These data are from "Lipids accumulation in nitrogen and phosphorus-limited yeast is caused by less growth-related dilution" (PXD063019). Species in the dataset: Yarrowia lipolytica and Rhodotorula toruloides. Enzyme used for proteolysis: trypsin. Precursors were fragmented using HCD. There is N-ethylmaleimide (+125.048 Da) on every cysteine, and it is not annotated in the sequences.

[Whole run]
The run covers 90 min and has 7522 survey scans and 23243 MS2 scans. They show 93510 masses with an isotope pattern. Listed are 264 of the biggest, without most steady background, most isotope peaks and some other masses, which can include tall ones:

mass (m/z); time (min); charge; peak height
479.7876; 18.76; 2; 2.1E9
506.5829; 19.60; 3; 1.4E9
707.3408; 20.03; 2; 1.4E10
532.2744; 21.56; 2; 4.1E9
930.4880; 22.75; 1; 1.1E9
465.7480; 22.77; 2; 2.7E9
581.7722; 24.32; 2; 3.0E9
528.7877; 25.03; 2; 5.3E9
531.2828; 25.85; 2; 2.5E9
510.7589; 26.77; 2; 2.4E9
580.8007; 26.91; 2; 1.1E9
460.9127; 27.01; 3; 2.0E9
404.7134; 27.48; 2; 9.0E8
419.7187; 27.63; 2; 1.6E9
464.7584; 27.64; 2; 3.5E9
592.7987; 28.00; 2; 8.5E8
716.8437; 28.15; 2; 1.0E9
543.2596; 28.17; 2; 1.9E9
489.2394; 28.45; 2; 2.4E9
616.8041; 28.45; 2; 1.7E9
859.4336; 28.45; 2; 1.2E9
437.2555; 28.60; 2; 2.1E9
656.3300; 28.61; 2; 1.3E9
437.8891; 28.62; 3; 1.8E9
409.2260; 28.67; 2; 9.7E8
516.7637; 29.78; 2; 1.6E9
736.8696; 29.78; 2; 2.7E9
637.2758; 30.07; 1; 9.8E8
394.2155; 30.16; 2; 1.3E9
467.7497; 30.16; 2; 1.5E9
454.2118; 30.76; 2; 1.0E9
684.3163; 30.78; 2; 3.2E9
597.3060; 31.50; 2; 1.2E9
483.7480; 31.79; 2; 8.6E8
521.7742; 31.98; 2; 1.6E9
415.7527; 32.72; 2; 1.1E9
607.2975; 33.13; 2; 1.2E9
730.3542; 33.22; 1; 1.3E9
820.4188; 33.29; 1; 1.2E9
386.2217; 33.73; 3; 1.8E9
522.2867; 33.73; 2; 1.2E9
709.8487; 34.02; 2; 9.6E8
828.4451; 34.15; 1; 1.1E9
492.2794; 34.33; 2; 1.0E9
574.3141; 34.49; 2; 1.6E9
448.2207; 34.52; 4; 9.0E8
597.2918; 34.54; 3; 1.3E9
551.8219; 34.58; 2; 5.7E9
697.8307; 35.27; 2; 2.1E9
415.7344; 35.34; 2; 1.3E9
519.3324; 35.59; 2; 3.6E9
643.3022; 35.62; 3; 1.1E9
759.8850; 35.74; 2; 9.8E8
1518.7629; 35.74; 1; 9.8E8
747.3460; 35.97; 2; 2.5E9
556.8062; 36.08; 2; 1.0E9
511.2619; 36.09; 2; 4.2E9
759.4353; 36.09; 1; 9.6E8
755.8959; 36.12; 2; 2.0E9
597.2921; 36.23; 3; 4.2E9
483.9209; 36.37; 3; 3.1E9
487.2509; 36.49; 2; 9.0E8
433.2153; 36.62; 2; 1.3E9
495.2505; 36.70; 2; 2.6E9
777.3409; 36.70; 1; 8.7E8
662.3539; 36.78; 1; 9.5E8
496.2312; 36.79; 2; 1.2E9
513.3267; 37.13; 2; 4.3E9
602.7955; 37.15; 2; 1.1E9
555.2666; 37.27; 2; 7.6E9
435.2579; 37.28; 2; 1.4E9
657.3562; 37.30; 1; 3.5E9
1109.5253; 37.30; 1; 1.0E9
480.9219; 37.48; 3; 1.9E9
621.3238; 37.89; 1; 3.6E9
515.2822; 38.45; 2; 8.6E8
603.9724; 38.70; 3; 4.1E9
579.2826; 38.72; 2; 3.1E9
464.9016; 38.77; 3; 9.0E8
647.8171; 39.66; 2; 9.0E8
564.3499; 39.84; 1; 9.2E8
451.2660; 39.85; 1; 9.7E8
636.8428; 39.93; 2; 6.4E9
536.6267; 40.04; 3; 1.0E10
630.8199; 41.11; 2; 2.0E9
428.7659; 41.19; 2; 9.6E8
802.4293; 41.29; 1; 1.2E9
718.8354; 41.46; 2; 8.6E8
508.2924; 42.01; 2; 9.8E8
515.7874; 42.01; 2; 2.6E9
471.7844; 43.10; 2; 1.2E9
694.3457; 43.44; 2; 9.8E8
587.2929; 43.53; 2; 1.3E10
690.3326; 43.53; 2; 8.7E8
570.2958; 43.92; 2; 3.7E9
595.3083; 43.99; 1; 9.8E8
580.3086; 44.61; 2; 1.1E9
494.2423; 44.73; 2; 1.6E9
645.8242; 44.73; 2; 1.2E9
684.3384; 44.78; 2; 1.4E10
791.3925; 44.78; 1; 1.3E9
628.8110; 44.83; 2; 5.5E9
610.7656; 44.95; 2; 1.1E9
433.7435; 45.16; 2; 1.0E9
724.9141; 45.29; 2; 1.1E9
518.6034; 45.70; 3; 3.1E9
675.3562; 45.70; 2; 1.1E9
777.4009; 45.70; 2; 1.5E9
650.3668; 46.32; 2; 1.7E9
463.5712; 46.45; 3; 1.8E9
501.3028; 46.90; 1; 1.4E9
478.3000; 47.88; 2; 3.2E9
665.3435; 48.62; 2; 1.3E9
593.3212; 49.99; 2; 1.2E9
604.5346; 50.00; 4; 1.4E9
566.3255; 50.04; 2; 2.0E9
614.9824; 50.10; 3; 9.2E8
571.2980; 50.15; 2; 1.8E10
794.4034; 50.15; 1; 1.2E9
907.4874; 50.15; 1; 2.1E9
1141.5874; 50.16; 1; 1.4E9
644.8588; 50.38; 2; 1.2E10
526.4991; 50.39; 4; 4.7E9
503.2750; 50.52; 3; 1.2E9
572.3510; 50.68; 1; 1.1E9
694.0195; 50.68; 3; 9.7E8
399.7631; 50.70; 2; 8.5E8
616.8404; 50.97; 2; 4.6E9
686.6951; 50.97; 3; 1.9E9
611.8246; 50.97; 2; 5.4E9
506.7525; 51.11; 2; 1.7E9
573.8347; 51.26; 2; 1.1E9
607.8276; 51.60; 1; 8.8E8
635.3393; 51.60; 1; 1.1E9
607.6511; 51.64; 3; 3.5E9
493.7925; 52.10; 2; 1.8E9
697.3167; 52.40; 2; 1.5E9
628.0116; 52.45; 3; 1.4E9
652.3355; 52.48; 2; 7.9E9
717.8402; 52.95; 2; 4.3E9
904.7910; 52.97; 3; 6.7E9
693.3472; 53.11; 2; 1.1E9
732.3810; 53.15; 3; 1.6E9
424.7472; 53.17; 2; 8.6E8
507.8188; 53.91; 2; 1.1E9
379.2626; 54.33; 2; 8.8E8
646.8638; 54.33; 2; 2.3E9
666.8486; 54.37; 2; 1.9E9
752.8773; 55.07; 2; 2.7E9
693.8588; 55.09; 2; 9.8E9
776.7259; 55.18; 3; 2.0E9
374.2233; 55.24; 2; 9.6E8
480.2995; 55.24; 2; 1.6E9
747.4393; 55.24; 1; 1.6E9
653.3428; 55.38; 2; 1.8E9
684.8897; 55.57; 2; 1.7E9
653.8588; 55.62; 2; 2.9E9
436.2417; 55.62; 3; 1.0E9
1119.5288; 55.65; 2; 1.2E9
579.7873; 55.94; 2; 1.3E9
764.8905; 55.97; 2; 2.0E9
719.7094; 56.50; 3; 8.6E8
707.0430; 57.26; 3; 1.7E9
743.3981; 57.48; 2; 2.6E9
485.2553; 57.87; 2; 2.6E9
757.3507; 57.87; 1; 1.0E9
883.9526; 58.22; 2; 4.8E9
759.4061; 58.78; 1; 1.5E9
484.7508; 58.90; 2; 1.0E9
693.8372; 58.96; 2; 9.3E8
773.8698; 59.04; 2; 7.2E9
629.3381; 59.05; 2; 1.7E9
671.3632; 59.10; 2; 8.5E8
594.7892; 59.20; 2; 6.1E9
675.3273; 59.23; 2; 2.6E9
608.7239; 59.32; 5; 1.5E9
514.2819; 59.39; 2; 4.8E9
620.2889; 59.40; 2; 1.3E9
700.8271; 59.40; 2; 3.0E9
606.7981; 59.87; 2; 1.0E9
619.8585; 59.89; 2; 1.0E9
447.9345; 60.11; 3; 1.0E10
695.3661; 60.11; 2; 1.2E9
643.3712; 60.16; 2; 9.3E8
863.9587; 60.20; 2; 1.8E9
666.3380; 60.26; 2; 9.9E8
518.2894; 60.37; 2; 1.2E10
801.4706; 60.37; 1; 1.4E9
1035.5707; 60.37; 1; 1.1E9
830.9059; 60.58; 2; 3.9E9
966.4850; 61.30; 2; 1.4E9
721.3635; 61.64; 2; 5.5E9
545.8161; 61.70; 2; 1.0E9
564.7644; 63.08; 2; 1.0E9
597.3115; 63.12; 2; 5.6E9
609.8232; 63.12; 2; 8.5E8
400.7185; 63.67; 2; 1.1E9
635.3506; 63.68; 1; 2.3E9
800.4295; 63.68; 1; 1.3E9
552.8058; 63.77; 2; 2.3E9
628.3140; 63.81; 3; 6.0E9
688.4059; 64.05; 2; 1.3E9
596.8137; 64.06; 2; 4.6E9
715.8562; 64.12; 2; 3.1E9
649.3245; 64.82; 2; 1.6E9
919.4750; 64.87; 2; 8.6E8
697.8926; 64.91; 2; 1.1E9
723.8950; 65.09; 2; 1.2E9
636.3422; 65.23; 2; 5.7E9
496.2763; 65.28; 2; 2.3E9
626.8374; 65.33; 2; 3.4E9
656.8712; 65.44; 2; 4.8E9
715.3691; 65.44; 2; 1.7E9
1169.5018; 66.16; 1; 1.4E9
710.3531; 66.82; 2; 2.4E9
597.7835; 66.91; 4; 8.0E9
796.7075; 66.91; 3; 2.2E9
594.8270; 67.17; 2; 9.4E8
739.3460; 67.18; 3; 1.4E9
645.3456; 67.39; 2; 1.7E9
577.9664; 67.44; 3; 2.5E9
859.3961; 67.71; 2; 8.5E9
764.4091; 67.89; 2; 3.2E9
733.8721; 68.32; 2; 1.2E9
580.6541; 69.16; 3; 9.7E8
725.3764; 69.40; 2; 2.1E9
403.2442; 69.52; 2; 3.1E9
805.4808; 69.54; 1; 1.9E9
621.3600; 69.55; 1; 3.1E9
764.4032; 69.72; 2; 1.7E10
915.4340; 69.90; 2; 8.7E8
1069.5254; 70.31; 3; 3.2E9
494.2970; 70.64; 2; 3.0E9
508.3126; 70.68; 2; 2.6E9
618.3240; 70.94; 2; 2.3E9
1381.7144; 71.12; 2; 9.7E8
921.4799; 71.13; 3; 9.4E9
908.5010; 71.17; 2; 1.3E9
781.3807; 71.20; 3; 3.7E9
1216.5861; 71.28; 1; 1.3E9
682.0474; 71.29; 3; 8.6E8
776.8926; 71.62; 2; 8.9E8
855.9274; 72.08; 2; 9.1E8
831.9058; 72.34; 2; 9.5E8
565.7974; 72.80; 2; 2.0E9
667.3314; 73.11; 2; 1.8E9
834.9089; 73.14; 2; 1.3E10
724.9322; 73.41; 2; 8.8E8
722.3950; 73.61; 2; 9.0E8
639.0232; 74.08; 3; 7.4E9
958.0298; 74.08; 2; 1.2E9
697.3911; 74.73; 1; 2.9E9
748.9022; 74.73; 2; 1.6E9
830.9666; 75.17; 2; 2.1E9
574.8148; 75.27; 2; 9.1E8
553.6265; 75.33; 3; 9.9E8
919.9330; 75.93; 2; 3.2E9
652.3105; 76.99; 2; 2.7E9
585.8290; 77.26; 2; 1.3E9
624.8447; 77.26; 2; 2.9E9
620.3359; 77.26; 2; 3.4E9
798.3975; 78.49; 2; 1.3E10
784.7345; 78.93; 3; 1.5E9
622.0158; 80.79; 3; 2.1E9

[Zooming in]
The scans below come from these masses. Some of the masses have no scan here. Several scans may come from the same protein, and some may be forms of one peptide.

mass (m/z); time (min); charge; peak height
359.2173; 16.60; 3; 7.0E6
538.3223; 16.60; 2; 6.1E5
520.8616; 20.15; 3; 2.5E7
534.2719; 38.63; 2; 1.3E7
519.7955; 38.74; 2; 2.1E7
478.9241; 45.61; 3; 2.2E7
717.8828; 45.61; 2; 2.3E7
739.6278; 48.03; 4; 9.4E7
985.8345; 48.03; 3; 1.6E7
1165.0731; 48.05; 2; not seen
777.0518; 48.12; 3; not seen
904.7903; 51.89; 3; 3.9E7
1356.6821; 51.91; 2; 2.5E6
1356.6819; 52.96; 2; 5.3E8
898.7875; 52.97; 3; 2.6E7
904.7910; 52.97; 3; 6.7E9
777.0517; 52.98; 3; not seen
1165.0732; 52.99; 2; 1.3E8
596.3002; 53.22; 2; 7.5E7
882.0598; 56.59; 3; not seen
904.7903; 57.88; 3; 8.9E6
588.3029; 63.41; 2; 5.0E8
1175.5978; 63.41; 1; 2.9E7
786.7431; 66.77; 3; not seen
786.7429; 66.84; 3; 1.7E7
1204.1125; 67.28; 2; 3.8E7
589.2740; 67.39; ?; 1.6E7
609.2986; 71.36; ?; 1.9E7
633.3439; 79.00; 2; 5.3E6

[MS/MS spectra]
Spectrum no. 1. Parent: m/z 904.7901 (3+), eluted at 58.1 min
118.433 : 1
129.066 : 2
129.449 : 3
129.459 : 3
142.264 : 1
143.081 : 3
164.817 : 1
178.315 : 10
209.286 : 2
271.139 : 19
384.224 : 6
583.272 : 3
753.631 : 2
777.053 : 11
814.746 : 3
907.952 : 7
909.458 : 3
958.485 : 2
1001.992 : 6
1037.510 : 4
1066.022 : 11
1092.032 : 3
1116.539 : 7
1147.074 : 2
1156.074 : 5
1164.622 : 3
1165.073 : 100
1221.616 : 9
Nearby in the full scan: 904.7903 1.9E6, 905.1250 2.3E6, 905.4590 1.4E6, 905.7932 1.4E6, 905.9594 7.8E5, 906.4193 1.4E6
Annotated peaks:
583.272 → y5
909.458 → y8 +NIV
907.952 → y16 2+
958.485 → y17 2+ +T
1001.992 → y18 2+ +S
1037.510 → y19 2+ +A
1066.022 → y20 2+ +G
1116.539 → y21 2+ +T
1165.073 → y22 2+ +P
1221.616 → y23 2+ +L
814.746 → y23 3+
143.081 → b2 +AA
271.139 → b3 +Q
384.224 → b4 +L
1156.074 → y22-H2O 2+
129.066 → int(GA)
Sequence: AAQLPTGASTPSRPQPQDNIVSFSDK, 90%
From: ATP-citrate synthase (FGENESH: predicted gene_11.31, A0A0K3CJ29)

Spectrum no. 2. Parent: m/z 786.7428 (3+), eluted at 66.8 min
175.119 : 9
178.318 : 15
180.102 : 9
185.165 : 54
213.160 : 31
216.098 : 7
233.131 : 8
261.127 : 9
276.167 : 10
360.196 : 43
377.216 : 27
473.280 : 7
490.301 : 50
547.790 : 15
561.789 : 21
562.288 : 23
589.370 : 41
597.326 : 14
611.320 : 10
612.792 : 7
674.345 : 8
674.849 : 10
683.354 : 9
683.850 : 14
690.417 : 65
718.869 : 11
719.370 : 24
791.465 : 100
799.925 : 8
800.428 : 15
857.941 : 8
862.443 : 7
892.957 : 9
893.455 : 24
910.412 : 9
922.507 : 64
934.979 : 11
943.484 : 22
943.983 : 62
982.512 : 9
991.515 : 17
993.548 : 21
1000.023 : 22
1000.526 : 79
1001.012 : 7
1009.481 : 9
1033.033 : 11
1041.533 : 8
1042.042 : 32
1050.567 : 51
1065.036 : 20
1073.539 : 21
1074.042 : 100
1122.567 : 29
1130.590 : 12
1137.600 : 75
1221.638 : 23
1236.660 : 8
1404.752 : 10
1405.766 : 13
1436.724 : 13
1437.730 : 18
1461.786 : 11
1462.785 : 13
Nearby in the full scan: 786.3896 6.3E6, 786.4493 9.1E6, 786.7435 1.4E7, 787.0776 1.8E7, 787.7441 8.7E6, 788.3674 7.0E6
Annotated peaks:
175.119 → y1 +R
276.167 → y2 +T
377.216 → y3 +T
490.301 → y4 +I
589.370 → y5 +V
690.417 → y6 +T
791.465 → y7 +T
922.507 → y8 +M
993.548 → y9 +A
1050.567 → y10 +G
1137.600 → y11 +S
1236.660 → y12 +V
1404.752 → y14 +PA
1461.786 → y15 +G
799.925 → y16 2+ +H
892.957 → y18 2+ +AD
943.484 → y19 2+ +T
1000.023 → y20 2+ +L
1073.539 → y21 2+ +M(+15.99)
213.160 → b2 +VL
360.196 → b3 +M(+15.99)
473.280 → b4 +L
1122.567 → b11
561.789 → b11 2+
1221.638 → b12 +V
611.320 → b12 2+
683.354 → b14 2+ +SG
1436.724 → b15 +A
718.869 → b15 2+
934.979 → b19 2+
991.515 → b20 2+ +I
1042.042 → b21 2+ +T
1065.036 → y21-NH3 2+
674.345 → b14-H2O 2+
982.512 → b20-H2O 2+
1033.033 → b21-H2O 2+
185.165 → a2
216.098 → int(SGA)
233.131 → int(LM(+15.99)-CO)
261.127 → int(LM(+15.99))
562.288 → b11 2+ M+1
674.849 → b14-H2O 2+ M+1
683.850 → b14 2+ M+1
800.428 → y16 2+ M+1
1405.766 → y14 M+1
1437.730 → b15 M+1
1462.785 → y15 M+1
Sequence: VLM(+15.99)LTADHGPAVSGAMTTVITTR, 99%
From: ATP-citrate synthase (FGENESH: predicted gene_11.31, A0A0K3CJ29)

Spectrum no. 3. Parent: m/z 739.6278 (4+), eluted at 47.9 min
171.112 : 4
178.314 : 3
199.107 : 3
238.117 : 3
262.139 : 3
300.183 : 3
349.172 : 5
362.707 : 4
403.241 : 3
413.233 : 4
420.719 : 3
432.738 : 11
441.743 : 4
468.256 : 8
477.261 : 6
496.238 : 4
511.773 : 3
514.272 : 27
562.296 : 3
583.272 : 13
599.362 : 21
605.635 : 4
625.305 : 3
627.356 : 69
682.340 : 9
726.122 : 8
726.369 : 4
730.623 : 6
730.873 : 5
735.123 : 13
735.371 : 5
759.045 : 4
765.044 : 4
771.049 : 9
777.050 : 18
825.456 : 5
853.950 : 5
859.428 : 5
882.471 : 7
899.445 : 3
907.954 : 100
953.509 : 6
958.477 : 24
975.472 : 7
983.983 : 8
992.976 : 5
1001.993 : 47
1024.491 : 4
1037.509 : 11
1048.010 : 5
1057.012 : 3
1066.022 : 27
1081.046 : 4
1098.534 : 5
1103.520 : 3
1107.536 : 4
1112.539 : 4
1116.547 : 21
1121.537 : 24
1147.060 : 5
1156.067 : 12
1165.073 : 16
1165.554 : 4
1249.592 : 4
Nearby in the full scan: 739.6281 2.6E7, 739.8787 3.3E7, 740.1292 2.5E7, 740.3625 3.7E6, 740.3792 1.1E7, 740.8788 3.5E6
Compared with scan 1, the neutral mass is about 243.13 Da heavier. Recurring here: that scan's y5, y16 2+, y17 2+, y18 2+, y19 2+, y20 2+, y21 2+ and y22 2+. Moved by the same mass: that scan's b3 to 514.272 (b5 here), b4 to 627.356 (b6 here).
Annotated peaks:
262.139 → y2 +DK
349.172 → y3 +S
496.238 → y4 +F
583.272 → y5 +S
682.340 → y6 +V
1024.491 → y9 +DNI
1249.592 → y11 +PQ
625.305 → y11 2+
859.428 → y15 2+
907.954 → y16 2+ +P
605.635 → y16 3+
958.477 → y17 2+ +T
1001.993 → y18 2+ +S
1037.509 → y19 2+ +A
1066.022 → y20 2+ +G
1116.547 → y21 2+ +T
1165.073 → y22 2+ +P
777.050 → y22 3+
514.272 → b5
627.356 → b6 +L
362.707 → b7 2+ +P
825.456 → b8 +T
413.233 → b8 2+
882.471 → b9 +G
441.743 → b9 2+
953.509 → b10 +A
477.261 → b10 2+
853.950 → b17 2+
1081.046 → b21 2+
899.445 → y16-NH3 2+
1057.012 → y20-H2O 2+
1107.536 → y21-H2O 2+
1156.067 → y22-H2O 2+
432.738 → b9-H2O 2+
468.256 → b10-H2O 2+
511.773 → b11-H2O 2+
562.296 → b12-H2O 2+
599.362 → a6
735.123 → parent-H2O 4+
735.371 → parent-NH3 4+
171.112 → int(PT-CO)
199.107 → int(PT)
Sequence: SRAAQLPTGASTPSRPQPQDNIVSFSDK, 99%
From: ATP-citrate synthase (FGENESH: predicted gene_11.31, A0A0K3CJ29)

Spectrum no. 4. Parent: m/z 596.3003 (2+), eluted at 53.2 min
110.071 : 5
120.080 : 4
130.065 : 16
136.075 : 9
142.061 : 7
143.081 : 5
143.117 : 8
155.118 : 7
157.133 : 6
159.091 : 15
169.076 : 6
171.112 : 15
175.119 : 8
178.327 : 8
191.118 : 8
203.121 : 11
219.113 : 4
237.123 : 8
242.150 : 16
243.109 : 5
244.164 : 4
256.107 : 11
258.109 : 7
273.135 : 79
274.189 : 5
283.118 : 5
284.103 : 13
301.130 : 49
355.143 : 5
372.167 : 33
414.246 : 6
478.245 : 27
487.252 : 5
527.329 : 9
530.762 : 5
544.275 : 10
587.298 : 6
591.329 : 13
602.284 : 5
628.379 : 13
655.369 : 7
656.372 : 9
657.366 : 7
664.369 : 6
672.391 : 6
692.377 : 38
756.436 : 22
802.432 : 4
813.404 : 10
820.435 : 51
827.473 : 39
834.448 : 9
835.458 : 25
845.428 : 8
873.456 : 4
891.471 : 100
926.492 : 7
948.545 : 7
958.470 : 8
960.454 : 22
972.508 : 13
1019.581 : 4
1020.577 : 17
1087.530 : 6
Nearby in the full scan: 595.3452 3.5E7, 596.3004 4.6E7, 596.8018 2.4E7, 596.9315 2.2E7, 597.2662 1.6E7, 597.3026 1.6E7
Annotated peaks:
175.119 → y1 +R
274.189 → y2 +V
478.245 → y4 +GM(+15.99)
591.329 → y5 +L
692.377 → y6 +T
820.435 → y7 +Q
891.471 → y8 +A
301.130 → b2 +NW
372.167 → b3 +A
414.246 → y4-CH4SO
527.329 → y5-CH4SO
628.379 → y6-CH4SO
756.436 → y7-CH4SO
802.432 → y7-H2O
827.473 → y8-CH4SO
873.456 → y8-H2O
530.762 → y9-NH3 2+
283.118 → b2-H2O
284.103 → b2-NH3
355.143 → b3-NH3
273.135 → a2
587.298 → parent-H2O 2+
143.117 → int(LG-CO)
171.112 → int(LG)
159.091 → imm W
Sequence: NWAQTLGM(+15.99)VR, 99%
From: ATP-citrate synthase (FGENESH: predicted gene_11.31, A0A0K3CJ29)

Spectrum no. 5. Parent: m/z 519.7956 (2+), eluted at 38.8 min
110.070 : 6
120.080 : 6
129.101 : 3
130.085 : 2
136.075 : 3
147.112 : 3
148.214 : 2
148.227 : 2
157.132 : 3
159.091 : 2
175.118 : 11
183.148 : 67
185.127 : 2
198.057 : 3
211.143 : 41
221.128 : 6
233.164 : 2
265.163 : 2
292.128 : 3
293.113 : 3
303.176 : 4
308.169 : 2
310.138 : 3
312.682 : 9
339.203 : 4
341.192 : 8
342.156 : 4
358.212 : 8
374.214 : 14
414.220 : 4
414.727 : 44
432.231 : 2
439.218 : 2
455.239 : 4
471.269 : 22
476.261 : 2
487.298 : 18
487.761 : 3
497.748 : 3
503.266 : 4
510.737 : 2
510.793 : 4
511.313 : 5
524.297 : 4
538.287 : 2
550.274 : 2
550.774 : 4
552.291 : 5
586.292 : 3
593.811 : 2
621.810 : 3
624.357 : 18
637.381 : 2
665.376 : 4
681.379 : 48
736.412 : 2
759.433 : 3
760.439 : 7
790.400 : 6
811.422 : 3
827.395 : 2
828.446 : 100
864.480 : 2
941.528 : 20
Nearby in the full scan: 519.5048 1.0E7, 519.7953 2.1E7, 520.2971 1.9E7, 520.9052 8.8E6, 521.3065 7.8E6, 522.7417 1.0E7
Annotated peaks: none made
Sequence: not identified

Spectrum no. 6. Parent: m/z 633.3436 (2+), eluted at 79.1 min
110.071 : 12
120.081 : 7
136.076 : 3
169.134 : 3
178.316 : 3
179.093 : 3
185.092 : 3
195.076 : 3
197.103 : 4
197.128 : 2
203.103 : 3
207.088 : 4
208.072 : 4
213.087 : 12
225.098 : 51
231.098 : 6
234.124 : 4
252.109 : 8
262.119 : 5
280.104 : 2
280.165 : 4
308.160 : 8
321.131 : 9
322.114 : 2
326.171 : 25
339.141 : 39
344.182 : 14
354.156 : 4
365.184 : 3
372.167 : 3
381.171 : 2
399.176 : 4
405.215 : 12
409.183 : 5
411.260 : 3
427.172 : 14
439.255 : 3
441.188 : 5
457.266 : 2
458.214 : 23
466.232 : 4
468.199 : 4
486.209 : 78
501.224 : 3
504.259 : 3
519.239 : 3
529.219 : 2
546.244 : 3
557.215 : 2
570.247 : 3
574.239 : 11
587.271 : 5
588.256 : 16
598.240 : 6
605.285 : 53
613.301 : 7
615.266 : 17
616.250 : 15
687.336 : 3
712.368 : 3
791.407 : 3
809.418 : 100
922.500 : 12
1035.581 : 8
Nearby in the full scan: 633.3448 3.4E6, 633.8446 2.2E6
Annotated peaks:
365.184 → y3 +SMK
466.232 → y4 +T
613.301 → y5 +F
712.368 → y6 +V
809.418 → y7 +P
405.215 → y7 2+
922.500 → y8 +L
1035.581 → y9 +L
231.098 → b2 +ET
344.182 → b3 +L
457.266 → b4 +L
791.407 → y7-H2O
213.087 → b2-H2O
326.171 → b3-H2O
439.255 → b4-H2O
203.103 → a2
120.081 → imm F
Sequence: ETLLPVFTSMK, 99%
From: ATP-citrate synthase (FGENESH: predicted gene_11.31, A0A0K3CJ29)

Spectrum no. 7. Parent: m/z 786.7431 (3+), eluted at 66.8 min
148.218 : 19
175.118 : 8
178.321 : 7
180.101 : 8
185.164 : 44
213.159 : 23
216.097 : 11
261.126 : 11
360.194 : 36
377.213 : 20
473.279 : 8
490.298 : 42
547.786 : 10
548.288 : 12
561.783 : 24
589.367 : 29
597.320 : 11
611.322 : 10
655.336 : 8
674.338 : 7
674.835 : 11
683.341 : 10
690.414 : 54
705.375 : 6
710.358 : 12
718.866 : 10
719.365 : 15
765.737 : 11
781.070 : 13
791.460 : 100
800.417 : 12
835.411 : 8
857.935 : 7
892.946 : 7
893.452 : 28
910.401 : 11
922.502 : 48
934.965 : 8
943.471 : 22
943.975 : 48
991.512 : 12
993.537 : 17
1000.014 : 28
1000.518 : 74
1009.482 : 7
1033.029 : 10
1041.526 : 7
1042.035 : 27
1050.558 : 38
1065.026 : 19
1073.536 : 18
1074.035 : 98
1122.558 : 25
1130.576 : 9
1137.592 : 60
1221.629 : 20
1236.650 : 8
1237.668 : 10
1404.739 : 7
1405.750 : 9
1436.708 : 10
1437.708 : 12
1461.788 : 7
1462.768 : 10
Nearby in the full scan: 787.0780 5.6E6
Same precursor as scan 2 and at about the same time. Recurring here: scan 2's y10, y11, y12, y14, y18 2+, y19 2+, y20 2+ and y21 2+.
Annotated peaks:
175.118 → y1 +R
377.213 → y3 +TT
490.298 → y4 +I
589.367 → y5 +V
690.414 → y6 +T
791.460 → y7 +T
922.502 → y8 +M
993.537 → y9 +A
1050.558 → y10 +G
1137.592 → y11 +S
1236.650 → y12 +V
1404.739 → y14 +PA
892.946 → y18 2+
943.471 → y19 2+ +T
1000.014 → y20 2+ +L
1073.536 → y21 2+ +M(+15.99)
213.159 → b2 +VL
360.194 → b3 +M(+15.99)
473.279 → b4 +L
1122.558 → b11
561.783 → b11 2+
1221.629 → b12 +V
611.322 → b12 2+
683.341 → b14 2+ +SG
1436.708 → b15 +A
718.866 → b15 2+
934.965 → b19 2+
991.512 → b20 2+ +I
1042.035 → b21 2+ +T
1065.026 → y21-NH3 2+
674.338 → b14-H2O 2+
1033.029 → b21-H2O 2+
185.164 → a2
781.070 → parent-NH3 3+
216.097 → int(SGA)
261.126 → int(LM(+15.99))
674.835 → b14-H2O 2+ M+1
719.365 → b15 2+ M+1
943.975 → y19 2+ M+1
1405.750 → y14 M+1
1437.708 → b15 M+1
Sequence: VLM(+15.99)LTADHGPAVSGAMTTVITTR, 99%
From: ATP-citrate synthase (FGENESH: predicted gene_11.31, A0A0K3CJ29)

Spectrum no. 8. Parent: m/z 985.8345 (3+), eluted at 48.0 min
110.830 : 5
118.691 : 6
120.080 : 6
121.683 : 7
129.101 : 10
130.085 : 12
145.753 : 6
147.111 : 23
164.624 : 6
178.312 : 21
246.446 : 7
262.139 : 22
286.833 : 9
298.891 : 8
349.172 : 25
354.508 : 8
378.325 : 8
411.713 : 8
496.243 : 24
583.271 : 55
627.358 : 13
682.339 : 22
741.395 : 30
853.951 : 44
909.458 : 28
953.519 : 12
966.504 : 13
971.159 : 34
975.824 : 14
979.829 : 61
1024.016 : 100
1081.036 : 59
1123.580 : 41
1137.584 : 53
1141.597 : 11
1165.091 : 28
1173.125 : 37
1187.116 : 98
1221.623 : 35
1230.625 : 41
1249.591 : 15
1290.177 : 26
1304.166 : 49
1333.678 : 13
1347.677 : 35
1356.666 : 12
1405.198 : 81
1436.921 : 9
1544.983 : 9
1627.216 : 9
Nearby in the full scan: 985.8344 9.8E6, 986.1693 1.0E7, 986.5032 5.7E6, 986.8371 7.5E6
Same neutral mass as scan 3, in a different charge state and at about the same time. The peaks in common include that scan's b21 2+, y2, y3, y4, y5, y6, y11 and y22 2+.
Annotated peaks:
147.111 → y1 +K
262.139 → y2 +D
349.172 → y3 +S
496.243 → y4 +F
583.271 → y5 +S
682.339 → y6 +V
909.458 → y8 +NI
1249.591 → y11 +PQD
1165.091 → y22 2+
1221.623 → y23 2+ +L
1356.666 → y26 2+ +AAQ
627.358 → b6
953.519 → b10
1141.597 → b12 +ST
741.395 → b15 2+ +PSR
853.951 → b17 2+ +PQ
966.504 → b19 2+ +PQ
1024.016 → b20 2+ +D
1081.036 → b21 2+ +N
1137.584 → b22 2+ +I
1187.116 → b23 2+ +V
1230.625 → b24 2+ +S
1304.166 → b25 2+ +F
1347.677 → b26 2+ +S
1405.198 → b27 2+ +D
129.101 → y1-H2O
130.085 → y1-NH3
1123.580 → b12-H2O
979.829 → parent-H2O 3+
120.080 → imm F
Sequence: SRAAQLPTGASTPSRPQPQDNIVSFSDK, 99%
From: ATP-citrate synthase (FGENESH: predicted gene_11.31, A0A0K3CJ29)

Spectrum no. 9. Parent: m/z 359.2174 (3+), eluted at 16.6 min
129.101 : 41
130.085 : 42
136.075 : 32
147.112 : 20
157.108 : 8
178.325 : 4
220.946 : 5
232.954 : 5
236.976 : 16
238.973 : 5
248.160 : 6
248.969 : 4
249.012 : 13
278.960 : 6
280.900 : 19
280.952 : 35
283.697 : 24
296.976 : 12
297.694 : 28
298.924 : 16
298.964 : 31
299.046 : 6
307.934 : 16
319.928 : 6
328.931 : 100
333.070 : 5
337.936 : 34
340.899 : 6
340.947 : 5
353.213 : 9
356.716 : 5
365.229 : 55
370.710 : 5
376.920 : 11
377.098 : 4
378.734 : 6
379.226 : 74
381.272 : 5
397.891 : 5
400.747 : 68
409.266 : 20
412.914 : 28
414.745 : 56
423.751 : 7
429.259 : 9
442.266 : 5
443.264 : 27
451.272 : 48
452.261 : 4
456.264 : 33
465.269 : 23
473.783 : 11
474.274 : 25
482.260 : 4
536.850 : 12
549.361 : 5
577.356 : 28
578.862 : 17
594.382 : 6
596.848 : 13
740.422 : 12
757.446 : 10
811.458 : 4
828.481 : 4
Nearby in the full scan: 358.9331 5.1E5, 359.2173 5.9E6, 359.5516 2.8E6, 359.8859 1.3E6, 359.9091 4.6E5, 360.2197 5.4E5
Annotated peaks:
147.112 → y1 +K
248.160 → y2 +T
482.260 → y4 +YA
157.108 → b2 2+ +RR
594.382 → b5 +LPA
297.694 → b5 2+
757.446 → b6 +Y
379.226 → b6 2+
828.481 → b7 +A
414.745 → b7 2+
465.269 → b8 2+ +T
129.101 → y1-H2O
130.085 → y1-NH3
409.266 → b3-NH3
577.356 → b5-NH3
740.422 → b6-NH3
370.710 → b6-NH3 2+
811.458 → b7-NH3
456.264 → b8-H2O 2+
353.213 → parent-H2O 3+
136.075 → imm Y
Sequence: RRLPAYATK, 99%
From: ATP-citrate synthase (FGENESH: predicted gene_11.31, A0A0K3CJ29)

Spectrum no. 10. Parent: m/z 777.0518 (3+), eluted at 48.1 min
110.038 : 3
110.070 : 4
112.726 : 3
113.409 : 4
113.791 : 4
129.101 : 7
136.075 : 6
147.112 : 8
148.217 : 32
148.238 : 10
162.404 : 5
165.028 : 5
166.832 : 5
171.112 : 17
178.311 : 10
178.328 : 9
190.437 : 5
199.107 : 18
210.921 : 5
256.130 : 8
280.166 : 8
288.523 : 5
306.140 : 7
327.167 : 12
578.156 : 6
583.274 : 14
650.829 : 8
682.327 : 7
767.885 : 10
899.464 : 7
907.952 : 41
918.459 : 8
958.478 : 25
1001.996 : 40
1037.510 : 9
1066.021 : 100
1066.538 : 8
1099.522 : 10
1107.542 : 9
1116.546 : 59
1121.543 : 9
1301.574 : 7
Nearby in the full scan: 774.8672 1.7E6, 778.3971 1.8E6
Compared with scan 1, the neutral mass is about 383.21 Da lighter. Shared peaks include that scan's y5, y16 2+, y17 2+, y18 2+, y19 2+, y20 2+ and y21 2+.
Annotated peaks:
147.112 → y1 +K
583.274 → y5
907.952 → y16 2+
958.478 → y17 2+ +T
1001.996 → y18 2+ +S
1037.510 → y19 2+ +A
1066.021 → y20 2+ +G
1116.546 → y21 2+ +T
199.107 → b2 +PT
256.130 → b3 +G
327.167 → b4 +A
129.101 → y1-H2O
1107.542 → y21-H2O 2+
171.112 → a2
Sequence: PTGASTPSRPQPQDNIVSFSDK, 90%
From: ATP-citrate synthase (FGENESH: predicted gene_11.31, A0A0K3CJ29)

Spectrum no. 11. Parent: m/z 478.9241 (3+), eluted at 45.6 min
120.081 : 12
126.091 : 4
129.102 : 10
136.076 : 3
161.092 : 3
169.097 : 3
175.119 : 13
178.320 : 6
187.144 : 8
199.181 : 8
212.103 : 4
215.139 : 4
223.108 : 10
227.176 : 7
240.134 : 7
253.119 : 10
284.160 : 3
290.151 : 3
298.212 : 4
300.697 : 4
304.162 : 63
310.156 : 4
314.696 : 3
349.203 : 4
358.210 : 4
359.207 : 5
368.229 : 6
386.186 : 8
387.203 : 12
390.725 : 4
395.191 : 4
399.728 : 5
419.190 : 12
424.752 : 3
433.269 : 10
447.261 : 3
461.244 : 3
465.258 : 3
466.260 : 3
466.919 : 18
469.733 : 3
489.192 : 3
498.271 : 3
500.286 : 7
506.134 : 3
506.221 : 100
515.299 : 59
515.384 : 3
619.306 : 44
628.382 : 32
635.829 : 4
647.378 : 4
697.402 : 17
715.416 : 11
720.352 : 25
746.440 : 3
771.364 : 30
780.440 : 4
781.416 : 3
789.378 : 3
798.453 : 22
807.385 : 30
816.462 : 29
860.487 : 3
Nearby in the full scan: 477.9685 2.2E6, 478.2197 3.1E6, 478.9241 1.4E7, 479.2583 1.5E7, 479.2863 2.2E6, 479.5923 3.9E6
Annotated peaks:
175.119 → y1 +R
304.162 → y2 +E
419.190 → y3 +D
506.221 → y4 +S
619.306 → y5 +I
310.156 → y5 2+
720.352 → y6 +T
807.385 → y7 +S
368.229 → b4
515.299 → b5 +F
628.382 → b6 +I
314.696 → b6 2+
715.416 → b7 +S
358.210 → b7 2+
816.462 → b8 +T
489.192 → y4-NH3
789.378 → y7-H2O
395.191 → y7-H2O 2+
498.271 → b5-NH3
697.402 → b7-H2O
349.203 → b7-H2O 2+
798.453 → b8-H2O
399.728 → b8-H2O 2+
169.097 → int(PA)
187.144 → int(TI-CO)
215.139 → int(TI)
240.134 → int(PAA)
290.151 → int(AAF)
387.203 → int(PAAF)
500.286 → int(PAAFI)
120.081 → imm F
Sequence: KPAAFISTISDER, 99%
From: ATP-citrate synthase (FGENESH: predicted gene_11.31, A0A0K3CJ29)

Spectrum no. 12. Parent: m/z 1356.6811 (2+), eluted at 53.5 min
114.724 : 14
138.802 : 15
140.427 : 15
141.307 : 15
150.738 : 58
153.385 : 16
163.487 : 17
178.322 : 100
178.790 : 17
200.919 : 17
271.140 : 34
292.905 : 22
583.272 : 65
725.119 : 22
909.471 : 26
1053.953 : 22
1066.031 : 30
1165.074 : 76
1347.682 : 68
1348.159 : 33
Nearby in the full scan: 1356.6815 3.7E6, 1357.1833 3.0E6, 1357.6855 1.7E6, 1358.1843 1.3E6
Same neutral mass as scan 1, at another charge, but 5 min earlier. Recurring here: that scan's b3, y5, y8, y20 2+ and y22 2+.
Annotated peaks:
583.272 → y5
909.471 → y8 +NIV
1066.031 → y20 2+
1165.074 → y22 2+ +PT
271.140 → b3 +AAQ
1347.682 → parent-H2O 2+
1348.159 → parent-NH3 2+
Sequence: AAQLPTGASTPSRPQPQDNIVSFSDK, 60%
From: ATP-citrate synthase (FGENESH: predicted gene_11.31, A0A0K3CJ29), if the peptide is right

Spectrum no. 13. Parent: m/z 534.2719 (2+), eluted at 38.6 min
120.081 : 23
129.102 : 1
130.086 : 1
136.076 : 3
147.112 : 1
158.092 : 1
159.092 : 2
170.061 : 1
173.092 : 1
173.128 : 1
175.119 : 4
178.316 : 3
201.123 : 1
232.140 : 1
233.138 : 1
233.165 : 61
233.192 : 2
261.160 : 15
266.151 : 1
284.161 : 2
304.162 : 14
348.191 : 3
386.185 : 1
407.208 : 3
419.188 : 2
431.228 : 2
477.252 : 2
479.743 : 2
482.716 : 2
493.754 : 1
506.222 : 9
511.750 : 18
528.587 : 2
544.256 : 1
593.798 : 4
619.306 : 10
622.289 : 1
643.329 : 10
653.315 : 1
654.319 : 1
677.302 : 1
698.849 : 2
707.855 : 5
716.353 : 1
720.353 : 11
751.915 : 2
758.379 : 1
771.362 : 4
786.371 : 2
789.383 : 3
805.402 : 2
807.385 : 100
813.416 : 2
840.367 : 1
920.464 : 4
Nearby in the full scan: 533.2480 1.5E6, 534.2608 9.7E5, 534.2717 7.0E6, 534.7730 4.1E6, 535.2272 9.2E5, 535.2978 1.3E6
Relative to scan 11, the neutral mass is about 367.22 Da lighter. Recurring here: that scan's y1, y2, y3, y4, y5, y6 and y7. Shifted by that mass: that scan's b6 to 261.160 (b2 here), b7 to 348.191 (b3 here).
Annotated peaks:
175.119 → y1 +R
304.162 → y2 +E
419.188 → y3 +D
506.222 → y4 +S
619.306 → y5 +I
720.353 → y6 +T
807.385 → y7 +S
920.464 → y8 +I
261.160 → b2 +FI
348.191 → b3 +S
158.092 → y1-NH3
789.383 → y7-H2O
431.228 → b4-H2O
233.165 → a2
173.128 → int(IS-CO)
201.123 → int(IS)
120.081 → imm F
Sequence: FISTISDER, 99%
From: ATP-citrate synthase (FGENESH: predicted gene_11.31, A0A0K3CJ29)

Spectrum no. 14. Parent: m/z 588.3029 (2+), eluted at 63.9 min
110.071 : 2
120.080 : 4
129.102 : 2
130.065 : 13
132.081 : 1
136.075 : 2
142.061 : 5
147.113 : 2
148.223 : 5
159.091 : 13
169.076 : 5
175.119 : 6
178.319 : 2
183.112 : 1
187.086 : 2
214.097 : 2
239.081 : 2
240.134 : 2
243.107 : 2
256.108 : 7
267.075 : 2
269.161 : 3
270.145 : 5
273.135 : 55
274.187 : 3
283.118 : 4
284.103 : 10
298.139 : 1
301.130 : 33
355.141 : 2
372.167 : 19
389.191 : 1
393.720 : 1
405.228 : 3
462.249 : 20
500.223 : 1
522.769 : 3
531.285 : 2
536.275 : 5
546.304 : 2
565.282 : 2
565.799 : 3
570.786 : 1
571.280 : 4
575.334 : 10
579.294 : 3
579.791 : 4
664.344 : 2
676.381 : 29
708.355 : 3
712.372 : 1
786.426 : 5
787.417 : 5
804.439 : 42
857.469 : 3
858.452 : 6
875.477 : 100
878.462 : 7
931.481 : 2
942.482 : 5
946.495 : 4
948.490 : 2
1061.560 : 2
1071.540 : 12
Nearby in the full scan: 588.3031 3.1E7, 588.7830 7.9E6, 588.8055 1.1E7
Against scan 4, this peptide measures about 15.99 Da lighter. Shared peaks include that scan's b2, b3, y1 and y2. Shifted by that mass: that scan's y4 to 462.249, y5 to 575.334, y6 to 676.381, y7 to 804.439, y8 to 875.477.
Annotated peaks:
175.119 → y1 +R
274.187 → y2 +V
405.228 → y3 +M
462.249 → y4 +G
575.334 → y5 +L
676.381 → y6 +T
804.439 → y7 +Q
875.477 → y8 +A
1061.560 → y9 +W
531.285 → y9 2+
301.130 → b2 +NW
372.167 → b3 +A
500.223 → b4 +Q
786.426 → y7-H2O
787.417 → y7-NH3
393.720 → y7-H2O 2+
857.469 → y8-H2O
858.452 → y8-NH3
522.769 → y9-NH3 2+
283.118 → b2-H2O
284.103 → b2-NH3
355.141 → b3-NH3
273.135 → a2
579.294 → parent-H2O 2+
579.791 → parent-NH3 2+
159.091 → imm W
Sequence: NWAQTLGMVR, 99%
From: ATP-citrate synthase (FGENESH: predicted gene_11.31, A0A0K3CJ29)

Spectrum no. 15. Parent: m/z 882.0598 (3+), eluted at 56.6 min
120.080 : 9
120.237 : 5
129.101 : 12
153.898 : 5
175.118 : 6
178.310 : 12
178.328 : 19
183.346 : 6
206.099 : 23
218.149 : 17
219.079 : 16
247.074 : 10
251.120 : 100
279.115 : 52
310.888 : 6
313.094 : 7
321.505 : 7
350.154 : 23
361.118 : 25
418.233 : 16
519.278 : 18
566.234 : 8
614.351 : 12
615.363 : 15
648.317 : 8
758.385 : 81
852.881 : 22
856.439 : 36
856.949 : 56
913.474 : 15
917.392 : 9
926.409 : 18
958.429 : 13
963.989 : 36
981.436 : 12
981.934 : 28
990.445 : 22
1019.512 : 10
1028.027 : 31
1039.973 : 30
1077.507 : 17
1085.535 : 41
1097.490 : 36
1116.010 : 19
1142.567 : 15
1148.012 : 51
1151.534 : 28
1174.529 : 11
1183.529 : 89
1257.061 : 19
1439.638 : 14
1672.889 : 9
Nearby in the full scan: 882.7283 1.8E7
Annotated peaks:
218.149 → y2 +AK
418.233 → y4 +AE
519.278 → y5 +T
648.317 → y6 +E
1077.507 → y10
1439.638 → y14
852.881 → y17 2+ +GHA
926.409 → y18 2+ +F
990.445 → y19 2+ +Q
1039.973 → y20 2+ +V
1097.490 → y21 2+ +D
1148.012 → y22 2+ +T
1183.529 → y23 2+ +A
1257.061 → y24 2+ +F
279.115 → b2 +MF
350.154 → b3 +A
566.234 → b5 +TD
129.101 → y1-H2O
917.392 → y18-H2O 2+
981.436 → y19-H2O 2+
981.934 → y19-NH3 2+
1116.010 → y22-CH4SO 2+
1151.534 → y23-CH4SO 2+
1174.529 → y23-H2O 2+
251.120 → a2
219.079 → int(M(+15.99)A)
120.080 → imm F
Sequence: MFATDVQFGHAGSM(+15.99)ANSDLETAEAK, 99%
From: ATP-citrate synthase (FGENESH: predicted gene_11.31, A0A0K3CJ29)

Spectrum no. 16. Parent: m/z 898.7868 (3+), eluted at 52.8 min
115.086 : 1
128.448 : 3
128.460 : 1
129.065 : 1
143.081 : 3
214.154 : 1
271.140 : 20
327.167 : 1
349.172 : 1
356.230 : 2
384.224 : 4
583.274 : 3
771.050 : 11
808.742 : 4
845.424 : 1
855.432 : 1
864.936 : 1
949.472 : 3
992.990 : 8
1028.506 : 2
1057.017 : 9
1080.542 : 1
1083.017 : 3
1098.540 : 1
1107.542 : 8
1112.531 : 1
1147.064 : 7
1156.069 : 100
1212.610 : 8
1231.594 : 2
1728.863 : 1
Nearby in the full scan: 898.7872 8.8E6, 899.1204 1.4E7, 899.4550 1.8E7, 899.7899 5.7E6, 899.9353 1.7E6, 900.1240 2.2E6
Annotated peaks:
349.172 → y3 +SDK
583.274 → y5 +SF
1231.594 → y11
949.472 → y17 2+
992.990 → y18 2+ +S
1028.506 → y19 2+ +A
1057.017 → y20 2+ +G
1107.542 → y21 2+ +T
1156.069 → y22 2+ +P
1212.610 → y23 2+ +L
808.742 → y23 3+
143.081 → b2 +AA
271.140 → b3 +Q
384.224 → b4 +L
1098.540 → y21-H2O 2+
1147.064 → y22-H2O 2+
115.086 → a2
356.230 → a4
129.065 → int(GA)
327.167 → int(PTGA)
Sequence: AAQLPTGASTPSRPQPQD(-18.01)NIVSFSDK, 25%; else AAQLPTGAST(-18.01)PSRPQPQDNIVSFSDK, 5%
From: ATP-citrate synthase (FGENESH: predicted gene_11.31, A0A0K3CJ29), if the peptide is right

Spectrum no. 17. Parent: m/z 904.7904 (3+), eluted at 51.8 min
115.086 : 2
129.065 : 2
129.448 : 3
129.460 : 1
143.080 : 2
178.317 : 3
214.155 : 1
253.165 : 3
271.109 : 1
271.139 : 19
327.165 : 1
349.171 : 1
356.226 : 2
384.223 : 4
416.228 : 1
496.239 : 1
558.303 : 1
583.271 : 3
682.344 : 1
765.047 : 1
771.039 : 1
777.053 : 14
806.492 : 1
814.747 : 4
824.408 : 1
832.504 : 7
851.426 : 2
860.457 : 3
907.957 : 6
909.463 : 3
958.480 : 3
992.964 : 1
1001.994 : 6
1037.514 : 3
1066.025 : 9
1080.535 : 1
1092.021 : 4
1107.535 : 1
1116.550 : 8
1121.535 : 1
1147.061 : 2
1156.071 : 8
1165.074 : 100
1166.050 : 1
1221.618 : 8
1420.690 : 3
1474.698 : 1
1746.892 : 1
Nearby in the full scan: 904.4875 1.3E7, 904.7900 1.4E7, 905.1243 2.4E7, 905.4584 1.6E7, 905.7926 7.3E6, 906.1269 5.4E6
Same precursor as scan 1, but 6 min earlier. The peaks in common include that scan's y17 2+, y18 2+, y19 2+, y20 2+, y21 2+, y22 2+, y23 2+ and y23 3+.
Annotated peaks:
349.171 → y3 +SDK
496.239 → y4 +F
583.271 → y5 +S
682.344 → y6 +V
909.463 → y8 +NI
1474.698 → y13
907.957 → y16 2+ +PSR
958.480 → y17 2+ +T
1001.994 → y18 2+ +S
1037.514 → y19 2+ +A
1066.025 → y20 2+ +G
1116.550 → y21 2+ +T
1165.074 → y22 2+ +P
1221.618 → y23 2+ +L
814.747 → y23 3+
143.080 → b2 +AA
271.139 → b3 +Q
384.223 → b4 +L
1107.535 → y21-H2O 2+
1156.071 → y22-H2O 2+
115.086 → a2
356.226 → a4
129.065 → int(GA)
327.165 → int(PTGA)
Sequence: AAQLPTGASTPSRPQPQDNIVSFSDK, 99%
From: ATP-citrate synthase (FGENESH: predicted gene_11.31, A0A0K3CJ29)

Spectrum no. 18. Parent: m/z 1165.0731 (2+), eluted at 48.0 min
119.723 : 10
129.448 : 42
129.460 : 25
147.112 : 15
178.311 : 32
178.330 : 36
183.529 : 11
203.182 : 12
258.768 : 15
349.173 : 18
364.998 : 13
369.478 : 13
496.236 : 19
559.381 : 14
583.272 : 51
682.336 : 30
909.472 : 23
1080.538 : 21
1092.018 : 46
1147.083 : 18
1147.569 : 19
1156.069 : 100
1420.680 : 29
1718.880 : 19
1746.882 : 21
Compared with scan 17, this peptide measures about 383.22 Da lighter. Recurring here: that scan's y3, y4, y5, y6 and y8.
Annotated peaks:
147.112 → y1 +K
349.173 → y3 +SD
496.236 → y4 +F
583.272 → y5 +S
682.336 → y6 +V
909.472 → y8 +NI
1080.538 → b11
1420.680 → b14 +PQD
1746.882 → b17 +NIV
1092.018 → b21 2+
1718.880 → a17
1156.069 → parent-H2O 2+
Sequence: PTGASTPSRPQPQDNIVSFSDK, 90%
From: ATP-citrate synthase (FGENESH: predicted gene_11.31, A0A0K3CJ29)

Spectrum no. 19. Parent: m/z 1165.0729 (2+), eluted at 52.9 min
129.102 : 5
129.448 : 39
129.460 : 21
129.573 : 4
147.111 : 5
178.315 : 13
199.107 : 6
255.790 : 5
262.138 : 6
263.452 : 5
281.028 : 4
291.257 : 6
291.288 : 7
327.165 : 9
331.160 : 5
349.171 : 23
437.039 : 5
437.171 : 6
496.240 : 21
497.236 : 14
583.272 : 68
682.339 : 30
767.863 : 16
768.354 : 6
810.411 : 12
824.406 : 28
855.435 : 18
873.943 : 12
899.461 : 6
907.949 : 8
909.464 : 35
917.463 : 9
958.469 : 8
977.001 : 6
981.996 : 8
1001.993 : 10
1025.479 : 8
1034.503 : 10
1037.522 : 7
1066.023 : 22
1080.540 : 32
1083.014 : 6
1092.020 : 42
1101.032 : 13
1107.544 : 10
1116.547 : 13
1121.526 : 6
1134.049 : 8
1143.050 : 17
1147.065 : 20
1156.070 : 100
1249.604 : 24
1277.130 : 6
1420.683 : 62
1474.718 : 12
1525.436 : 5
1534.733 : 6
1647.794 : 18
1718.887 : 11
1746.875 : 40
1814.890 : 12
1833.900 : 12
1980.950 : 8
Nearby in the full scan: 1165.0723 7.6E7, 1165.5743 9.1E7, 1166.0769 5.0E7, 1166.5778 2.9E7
Same precursor as scan 18, but 5 min later. Shared peaks include that scan's b17, b21 2+, y1, y3, y4, y5, y6 and y8.
Annotated peaks:
147.111 → y1 +K
262.138 → y2 +D
349.171 → y3 +S
496.240 → y4 +F
583.272 → y5 +S
682.339 → y6 +V
909.464 → y8 +NI
1249.604 → y11 +PQD
1474.718 → y13 +PQ
1814.890 → y16 +PSR
907.949 → y16 2+
958.469 → y17 2+ +T
1001.993 → y18 2+ +S
1037.522 → y19 2+ +A
1066.023 → y20 2+ +G
1116.547 → y21 2+ +T
199.107 → b2 +PT
327.165 → b4 +GA
855.435 → b9
1080.540 → b11 +PQ
1420.683 → b14 +PQD
1534.733 → b15 +N
767.863 → b15 2+
1647.794 → b16 +I
824.406 → b16 2+
1746.875 → b17 +V
873.943 → b17 2+
1833.900 → b18 +S
917.463 → b18 2+
1980.950 → b19 +F
1034.503 → b20 2+ +S
1092.020 → b21 2+ +D
129.102 → y1-H2O
331.160 → y3-H2O
1107.544 → y21-H2O 2+
497.236 → b6-H2O
981.996 → b19-H2O 2+
1083.014 → b21-H2O 2+
1718.887 → a17
1156.070 → parent-H2O 2+
Sequence: PTGASTPSRPQPQDNIVSFSDK, 99%
From: ATP-citrate synthase (FGENESH: predicted gene_11.31, A0A0K3CJ29)

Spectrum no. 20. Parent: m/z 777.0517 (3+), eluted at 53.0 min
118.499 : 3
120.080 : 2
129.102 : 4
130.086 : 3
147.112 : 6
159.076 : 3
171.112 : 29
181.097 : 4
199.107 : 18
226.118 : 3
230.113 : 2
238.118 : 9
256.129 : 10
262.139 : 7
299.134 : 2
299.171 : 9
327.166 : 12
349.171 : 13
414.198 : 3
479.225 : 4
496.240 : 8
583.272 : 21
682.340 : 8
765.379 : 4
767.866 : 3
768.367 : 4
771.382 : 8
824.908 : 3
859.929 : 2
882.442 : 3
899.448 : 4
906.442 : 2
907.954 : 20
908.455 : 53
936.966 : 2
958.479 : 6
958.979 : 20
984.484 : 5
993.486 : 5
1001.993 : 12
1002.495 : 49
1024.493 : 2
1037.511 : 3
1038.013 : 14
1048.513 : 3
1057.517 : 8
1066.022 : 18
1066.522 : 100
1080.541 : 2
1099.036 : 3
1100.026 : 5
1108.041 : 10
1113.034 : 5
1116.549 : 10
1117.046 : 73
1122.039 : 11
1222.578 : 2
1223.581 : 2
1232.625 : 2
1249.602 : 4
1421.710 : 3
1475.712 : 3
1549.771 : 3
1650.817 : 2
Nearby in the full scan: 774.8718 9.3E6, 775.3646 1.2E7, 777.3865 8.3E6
The same precursor as scan 10, but 5 min later. The peaks in common include that scan's y1, y5, y16 2+, y17 2+, y18 2+, y19 2+, y20 2+ and y21 2+.
Annotated peaks:
147.112 → y1 +K
262.139 → y2 +D
349.171 → y3 +S
496.240 → y4 +F
583.272 → y5 +S
682.340 → y6 +V
1024.493 → y9 +DNI
1249.602 → y11 +PQ
907.954 → y16 2+
958.479 → y17 2+ +T
1001.993 → y18 2+ +S
1037.511 → y19 2+ +A
1066.022 → y20 2+ +G
1116.549 → y21 2+ +T
199.107 → b2 +PT
256.129 → b3 +G
327.166 → b4 +A
414.198 → b5 +S
1080.541 → b11
767.866 → b15 2+
129.102 → y1-H2O
130.086 → y1-NH3
899.448 → y16-NH3 2+
993.486 → y18-NH3 2+
1057.517 → y20-NH3 2+
1108.041 → y21-NH3 2+
181.097 → b2-H2O
238.118 → b3-H2O
908.455 → b18-H2O 2+
171.112 → a2
299.171 → a4
771.382 → parent-NH3 3+
159.076 → int(TG)
226.118 → int(PQ)
230.113 → int(TGA)
120.080 → imm F
768.367 → b15 2+ M+1
Sequence: PTGASTPSRPQPQDNIVSFSDK, 99%
From: ATP-citrate synthase (FGENESH: predicted gene_11.31, A0A0K3CJ29)

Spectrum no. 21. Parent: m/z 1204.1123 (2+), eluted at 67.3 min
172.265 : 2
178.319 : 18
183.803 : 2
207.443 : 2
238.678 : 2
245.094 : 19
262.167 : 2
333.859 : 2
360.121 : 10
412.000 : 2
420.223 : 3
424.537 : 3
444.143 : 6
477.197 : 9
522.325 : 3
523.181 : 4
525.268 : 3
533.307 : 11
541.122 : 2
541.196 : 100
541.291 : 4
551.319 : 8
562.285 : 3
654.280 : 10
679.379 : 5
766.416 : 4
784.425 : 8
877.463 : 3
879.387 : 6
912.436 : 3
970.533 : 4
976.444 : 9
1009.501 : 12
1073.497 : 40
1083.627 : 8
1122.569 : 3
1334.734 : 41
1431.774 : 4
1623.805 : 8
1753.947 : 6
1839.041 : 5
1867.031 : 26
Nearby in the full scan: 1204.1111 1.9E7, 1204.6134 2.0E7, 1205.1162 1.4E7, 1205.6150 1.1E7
Annotated peaks:
444.143 → y3 +M(+15.99)DY
541.196 → y4 +P
654.280 → y5 +I
879.387 → y7 +PQ
976.444 → y8 +P
1073.497 → y9 +P
1623.805 → y14
784.425 → b8
1334.734 → b13
1431.774 → b14 +P
1753.947 → b17 +PPQ
1867.031 → b18 +I
477.197 → y4-CH4SO
523.181 → y4-H2O
1009.501 → y9-CH4SO
525.268 → b6-H2O
766.416 → b8-H2O
1839.041 → a18
245.094 → int(PM(+15.99))
360.121 → int(PM(+15.99)D)
420.223 → int(PPPQ)
533.307 → int(PPPQI)
551.319 → int(PKPEV)
Sequence: LVGDGTIQPKPEVPPPQIPM(+15.99)DY, 90%
From: ATP-citrate synthase (FGENESH: predicted gene_11.31, A0A0K3CJ29)

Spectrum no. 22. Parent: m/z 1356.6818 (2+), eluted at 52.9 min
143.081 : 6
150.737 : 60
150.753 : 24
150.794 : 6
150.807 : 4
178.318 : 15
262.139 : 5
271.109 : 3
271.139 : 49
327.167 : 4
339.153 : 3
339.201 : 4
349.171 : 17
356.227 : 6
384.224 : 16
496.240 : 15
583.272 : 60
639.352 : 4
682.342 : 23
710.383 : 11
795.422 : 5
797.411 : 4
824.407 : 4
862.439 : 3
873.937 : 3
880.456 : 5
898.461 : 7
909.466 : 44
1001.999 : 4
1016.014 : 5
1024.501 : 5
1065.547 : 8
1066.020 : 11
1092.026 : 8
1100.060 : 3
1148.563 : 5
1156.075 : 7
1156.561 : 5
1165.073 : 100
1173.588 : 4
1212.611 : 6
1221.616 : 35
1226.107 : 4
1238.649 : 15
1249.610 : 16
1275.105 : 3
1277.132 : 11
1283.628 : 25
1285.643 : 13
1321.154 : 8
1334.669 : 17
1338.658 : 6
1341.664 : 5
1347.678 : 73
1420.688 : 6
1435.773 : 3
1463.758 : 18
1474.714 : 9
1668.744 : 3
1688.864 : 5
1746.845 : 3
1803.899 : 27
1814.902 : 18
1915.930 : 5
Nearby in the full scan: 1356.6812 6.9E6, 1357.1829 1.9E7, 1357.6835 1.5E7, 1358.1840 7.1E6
Same neutral mass as scan 17, in a different charge state. Shared peaks include scan 17's y5, y6, y8, y13, y18 2+, y20 2+, y22 2+ and y23 2+.
Annotated peaks:
262.139 → y2 +DK
349.171 → y3 +S
496.240 → y4 +F
583.272 → y5 +S
682.342 → y6 +V
795.422 → y7 +I
909.466 → y8 +N
1024.501 → y9 +D
1249.610 → y11 +PQ
1474.714 → y13 +PQ
1814.902 → y16 +PSR
1915.930 → y17 +T
1001.999 → y18 2+ +S
1066.020 → y20 2+ +GA
1165.073 → y22 2+ +PT
1221.616 → y23 2+ +L
1285.643 → y24 2+ +Q
1321.154 → y25 2+ +A
143.081 → b2 +AA
271.139 → b3 +Q
384.224 → b4 +L
639.352 → b7 +PTG
710.383 → b8 +A
797.411 → b9 +S
898.461 → b10 +T
1238.649 → b13 +PSR
1463.758 → b15 +PQ
1688.864 → b17 +PQ
1803.899 → b18 +D
1016.014 → b20 2+ +NI
1065.547 → b21 2+ +V
1226.107 → b24 2+ +SFS
1283.628 → b25 2+ +D
1156.075 → y22-H2O 2+
1156.561 → y22-NH3 2+
1212.611 → y23-H2O 2+
1277.132 → y24-NH3 2+
880.456 → b10-H2O
1100.060 → b22-H2O 2+
1173.588 → b23-H2O 2+
1275.105 → b25-NH3 2+
356.227 → a4
1347.678 → parent-H2O 2+
327.167 → int(PTGA)
339.201 → int(QLP)
Sequence: AAQLPTGASTPSRPQPQDNIVSFSDK, 99%
From: ATP-citrate synthase (FGENESH: predicted gene_11.31, A0A0K3CJ29)

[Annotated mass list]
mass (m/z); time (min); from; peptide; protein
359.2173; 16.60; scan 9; RRLPAYATK; ATP-citrate synthase (A0A0K3CJ29)
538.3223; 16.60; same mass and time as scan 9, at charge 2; RRLPAYATK; ATP-citrate synthase (A0A0K3CJ29)
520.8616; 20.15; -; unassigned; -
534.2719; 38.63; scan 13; FISTISDER; ATP-citrate synthase (A0A0K3CJ29)
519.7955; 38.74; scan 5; unassigned; -
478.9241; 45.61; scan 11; KPAAFISTISDER; ATP-citrate synthase (A0A0K3CJ29)
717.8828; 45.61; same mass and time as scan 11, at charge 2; KPAAFISTISDER; ATP-citrate synthase (A0A0K3CJ29)
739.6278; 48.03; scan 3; SRAAQLPTGASTPSRPQPQDNIVSFSDK; ATP-citrate synthase (A0A0K3CJ29)
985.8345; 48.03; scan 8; SRAAQLPTGASTPSRPQPQDNIVSFSDK; ATP-citrate synthase (A0A0K3CJ29)
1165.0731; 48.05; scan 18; PTGASTPSRPQPQDNIVSFSDK; ATP-citrate synthase (A0A0K3CJ29)
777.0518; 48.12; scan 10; PTGASTPSRPQPQDNIVSFSDK; ATP-citrate synthase (A0A0K3CJ29)
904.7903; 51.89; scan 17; AAQLPTGASTPSRPQPQDNIVSFSDK; ATP-citrate synthase (A0A0K3CJ29)
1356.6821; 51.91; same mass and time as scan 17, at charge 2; AAQLPTGASTPSRPQPQDNIVSFSDK; ATP-citrate synthase (A0A0K3CJ29)
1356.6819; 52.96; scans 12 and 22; AAQLPTGASTPSRPQPQDNIVSFSDK; ATP-citrate synthase (A0A0K3CJ29)
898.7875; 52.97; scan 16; AAQLPTGASTPSRPQPQD(-18.01)NIVSFSDK (only a guess); ATP-citrate synthase (A0A0K3CJ29), if the peptide is right
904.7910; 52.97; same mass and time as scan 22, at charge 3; AAQLPTGASTPSRPQPQDNIVSFSDK; ATP-citrate synthase (A0A0K3CJ29)
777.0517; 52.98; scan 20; PTGASTPSRPQPQDNIVSFSDK; ATP-citrate synthase (A0A0K3CJ29)
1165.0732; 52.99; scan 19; PTGASTPSRPQPQDNIVSFSDK; ATP-citrate synthase (A0A0K3CJ29)
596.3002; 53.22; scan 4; NWAQTLGM(+15.99)VR; ATP-citrate synthase (A0A0K3CJ29)
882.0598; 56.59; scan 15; MFATDVQFGHAGSM(+15.99)ANSDLETAEAK; ATP-citrate synthase (A0A0K3CJ29)
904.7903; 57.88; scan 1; AAQLPTGASTPSRPQPQDNIVSFSDK; ATP-citrate synthase (A0A0K3CJ29)
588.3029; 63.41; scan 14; NWAQTLGMVR; ATP-citrate synthase (A0A0K3CJ29)
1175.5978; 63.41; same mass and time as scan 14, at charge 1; NWAQTLGMVR; ATP-citrate synthase (A0A0K3CJ29)
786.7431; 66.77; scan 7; VLM(+15.99)LTADHGPAVSGAMTTVITTR; ATP-citrate synthase (A0A0K3CJ29)
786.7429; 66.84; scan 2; VLM(+15.99)LTADHGPAVSGAMTTVITTR; ATP-citrate synthase (A0A0K3CJ29)
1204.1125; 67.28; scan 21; LVGDGTIQPKPEVPPPQIPM(+15.99)DY; ATP-citrate synthase (A0A0K3CJ29)
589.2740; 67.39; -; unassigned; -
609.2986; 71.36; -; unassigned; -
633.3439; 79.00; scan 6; ETLLPVFTSMK; ATP-citrate synthase (A0A0K3CJ29)

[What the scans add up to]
- Scans 1, 2, 3, 4, 6, 7, 8, 9, 10, 11, 13, 14, 15, 17, 18, 19, 20, 21 and 22: 11 peptides of ATP-citrate synthase (FGENESH: predicted gene_11.31, A0A0K3CJ29). These scans cover residues 502-529, 597-607, 801-825, 854-898, 930-938 and 943-965 of its 1157 residues. Scans 12 and 16 may belong here too.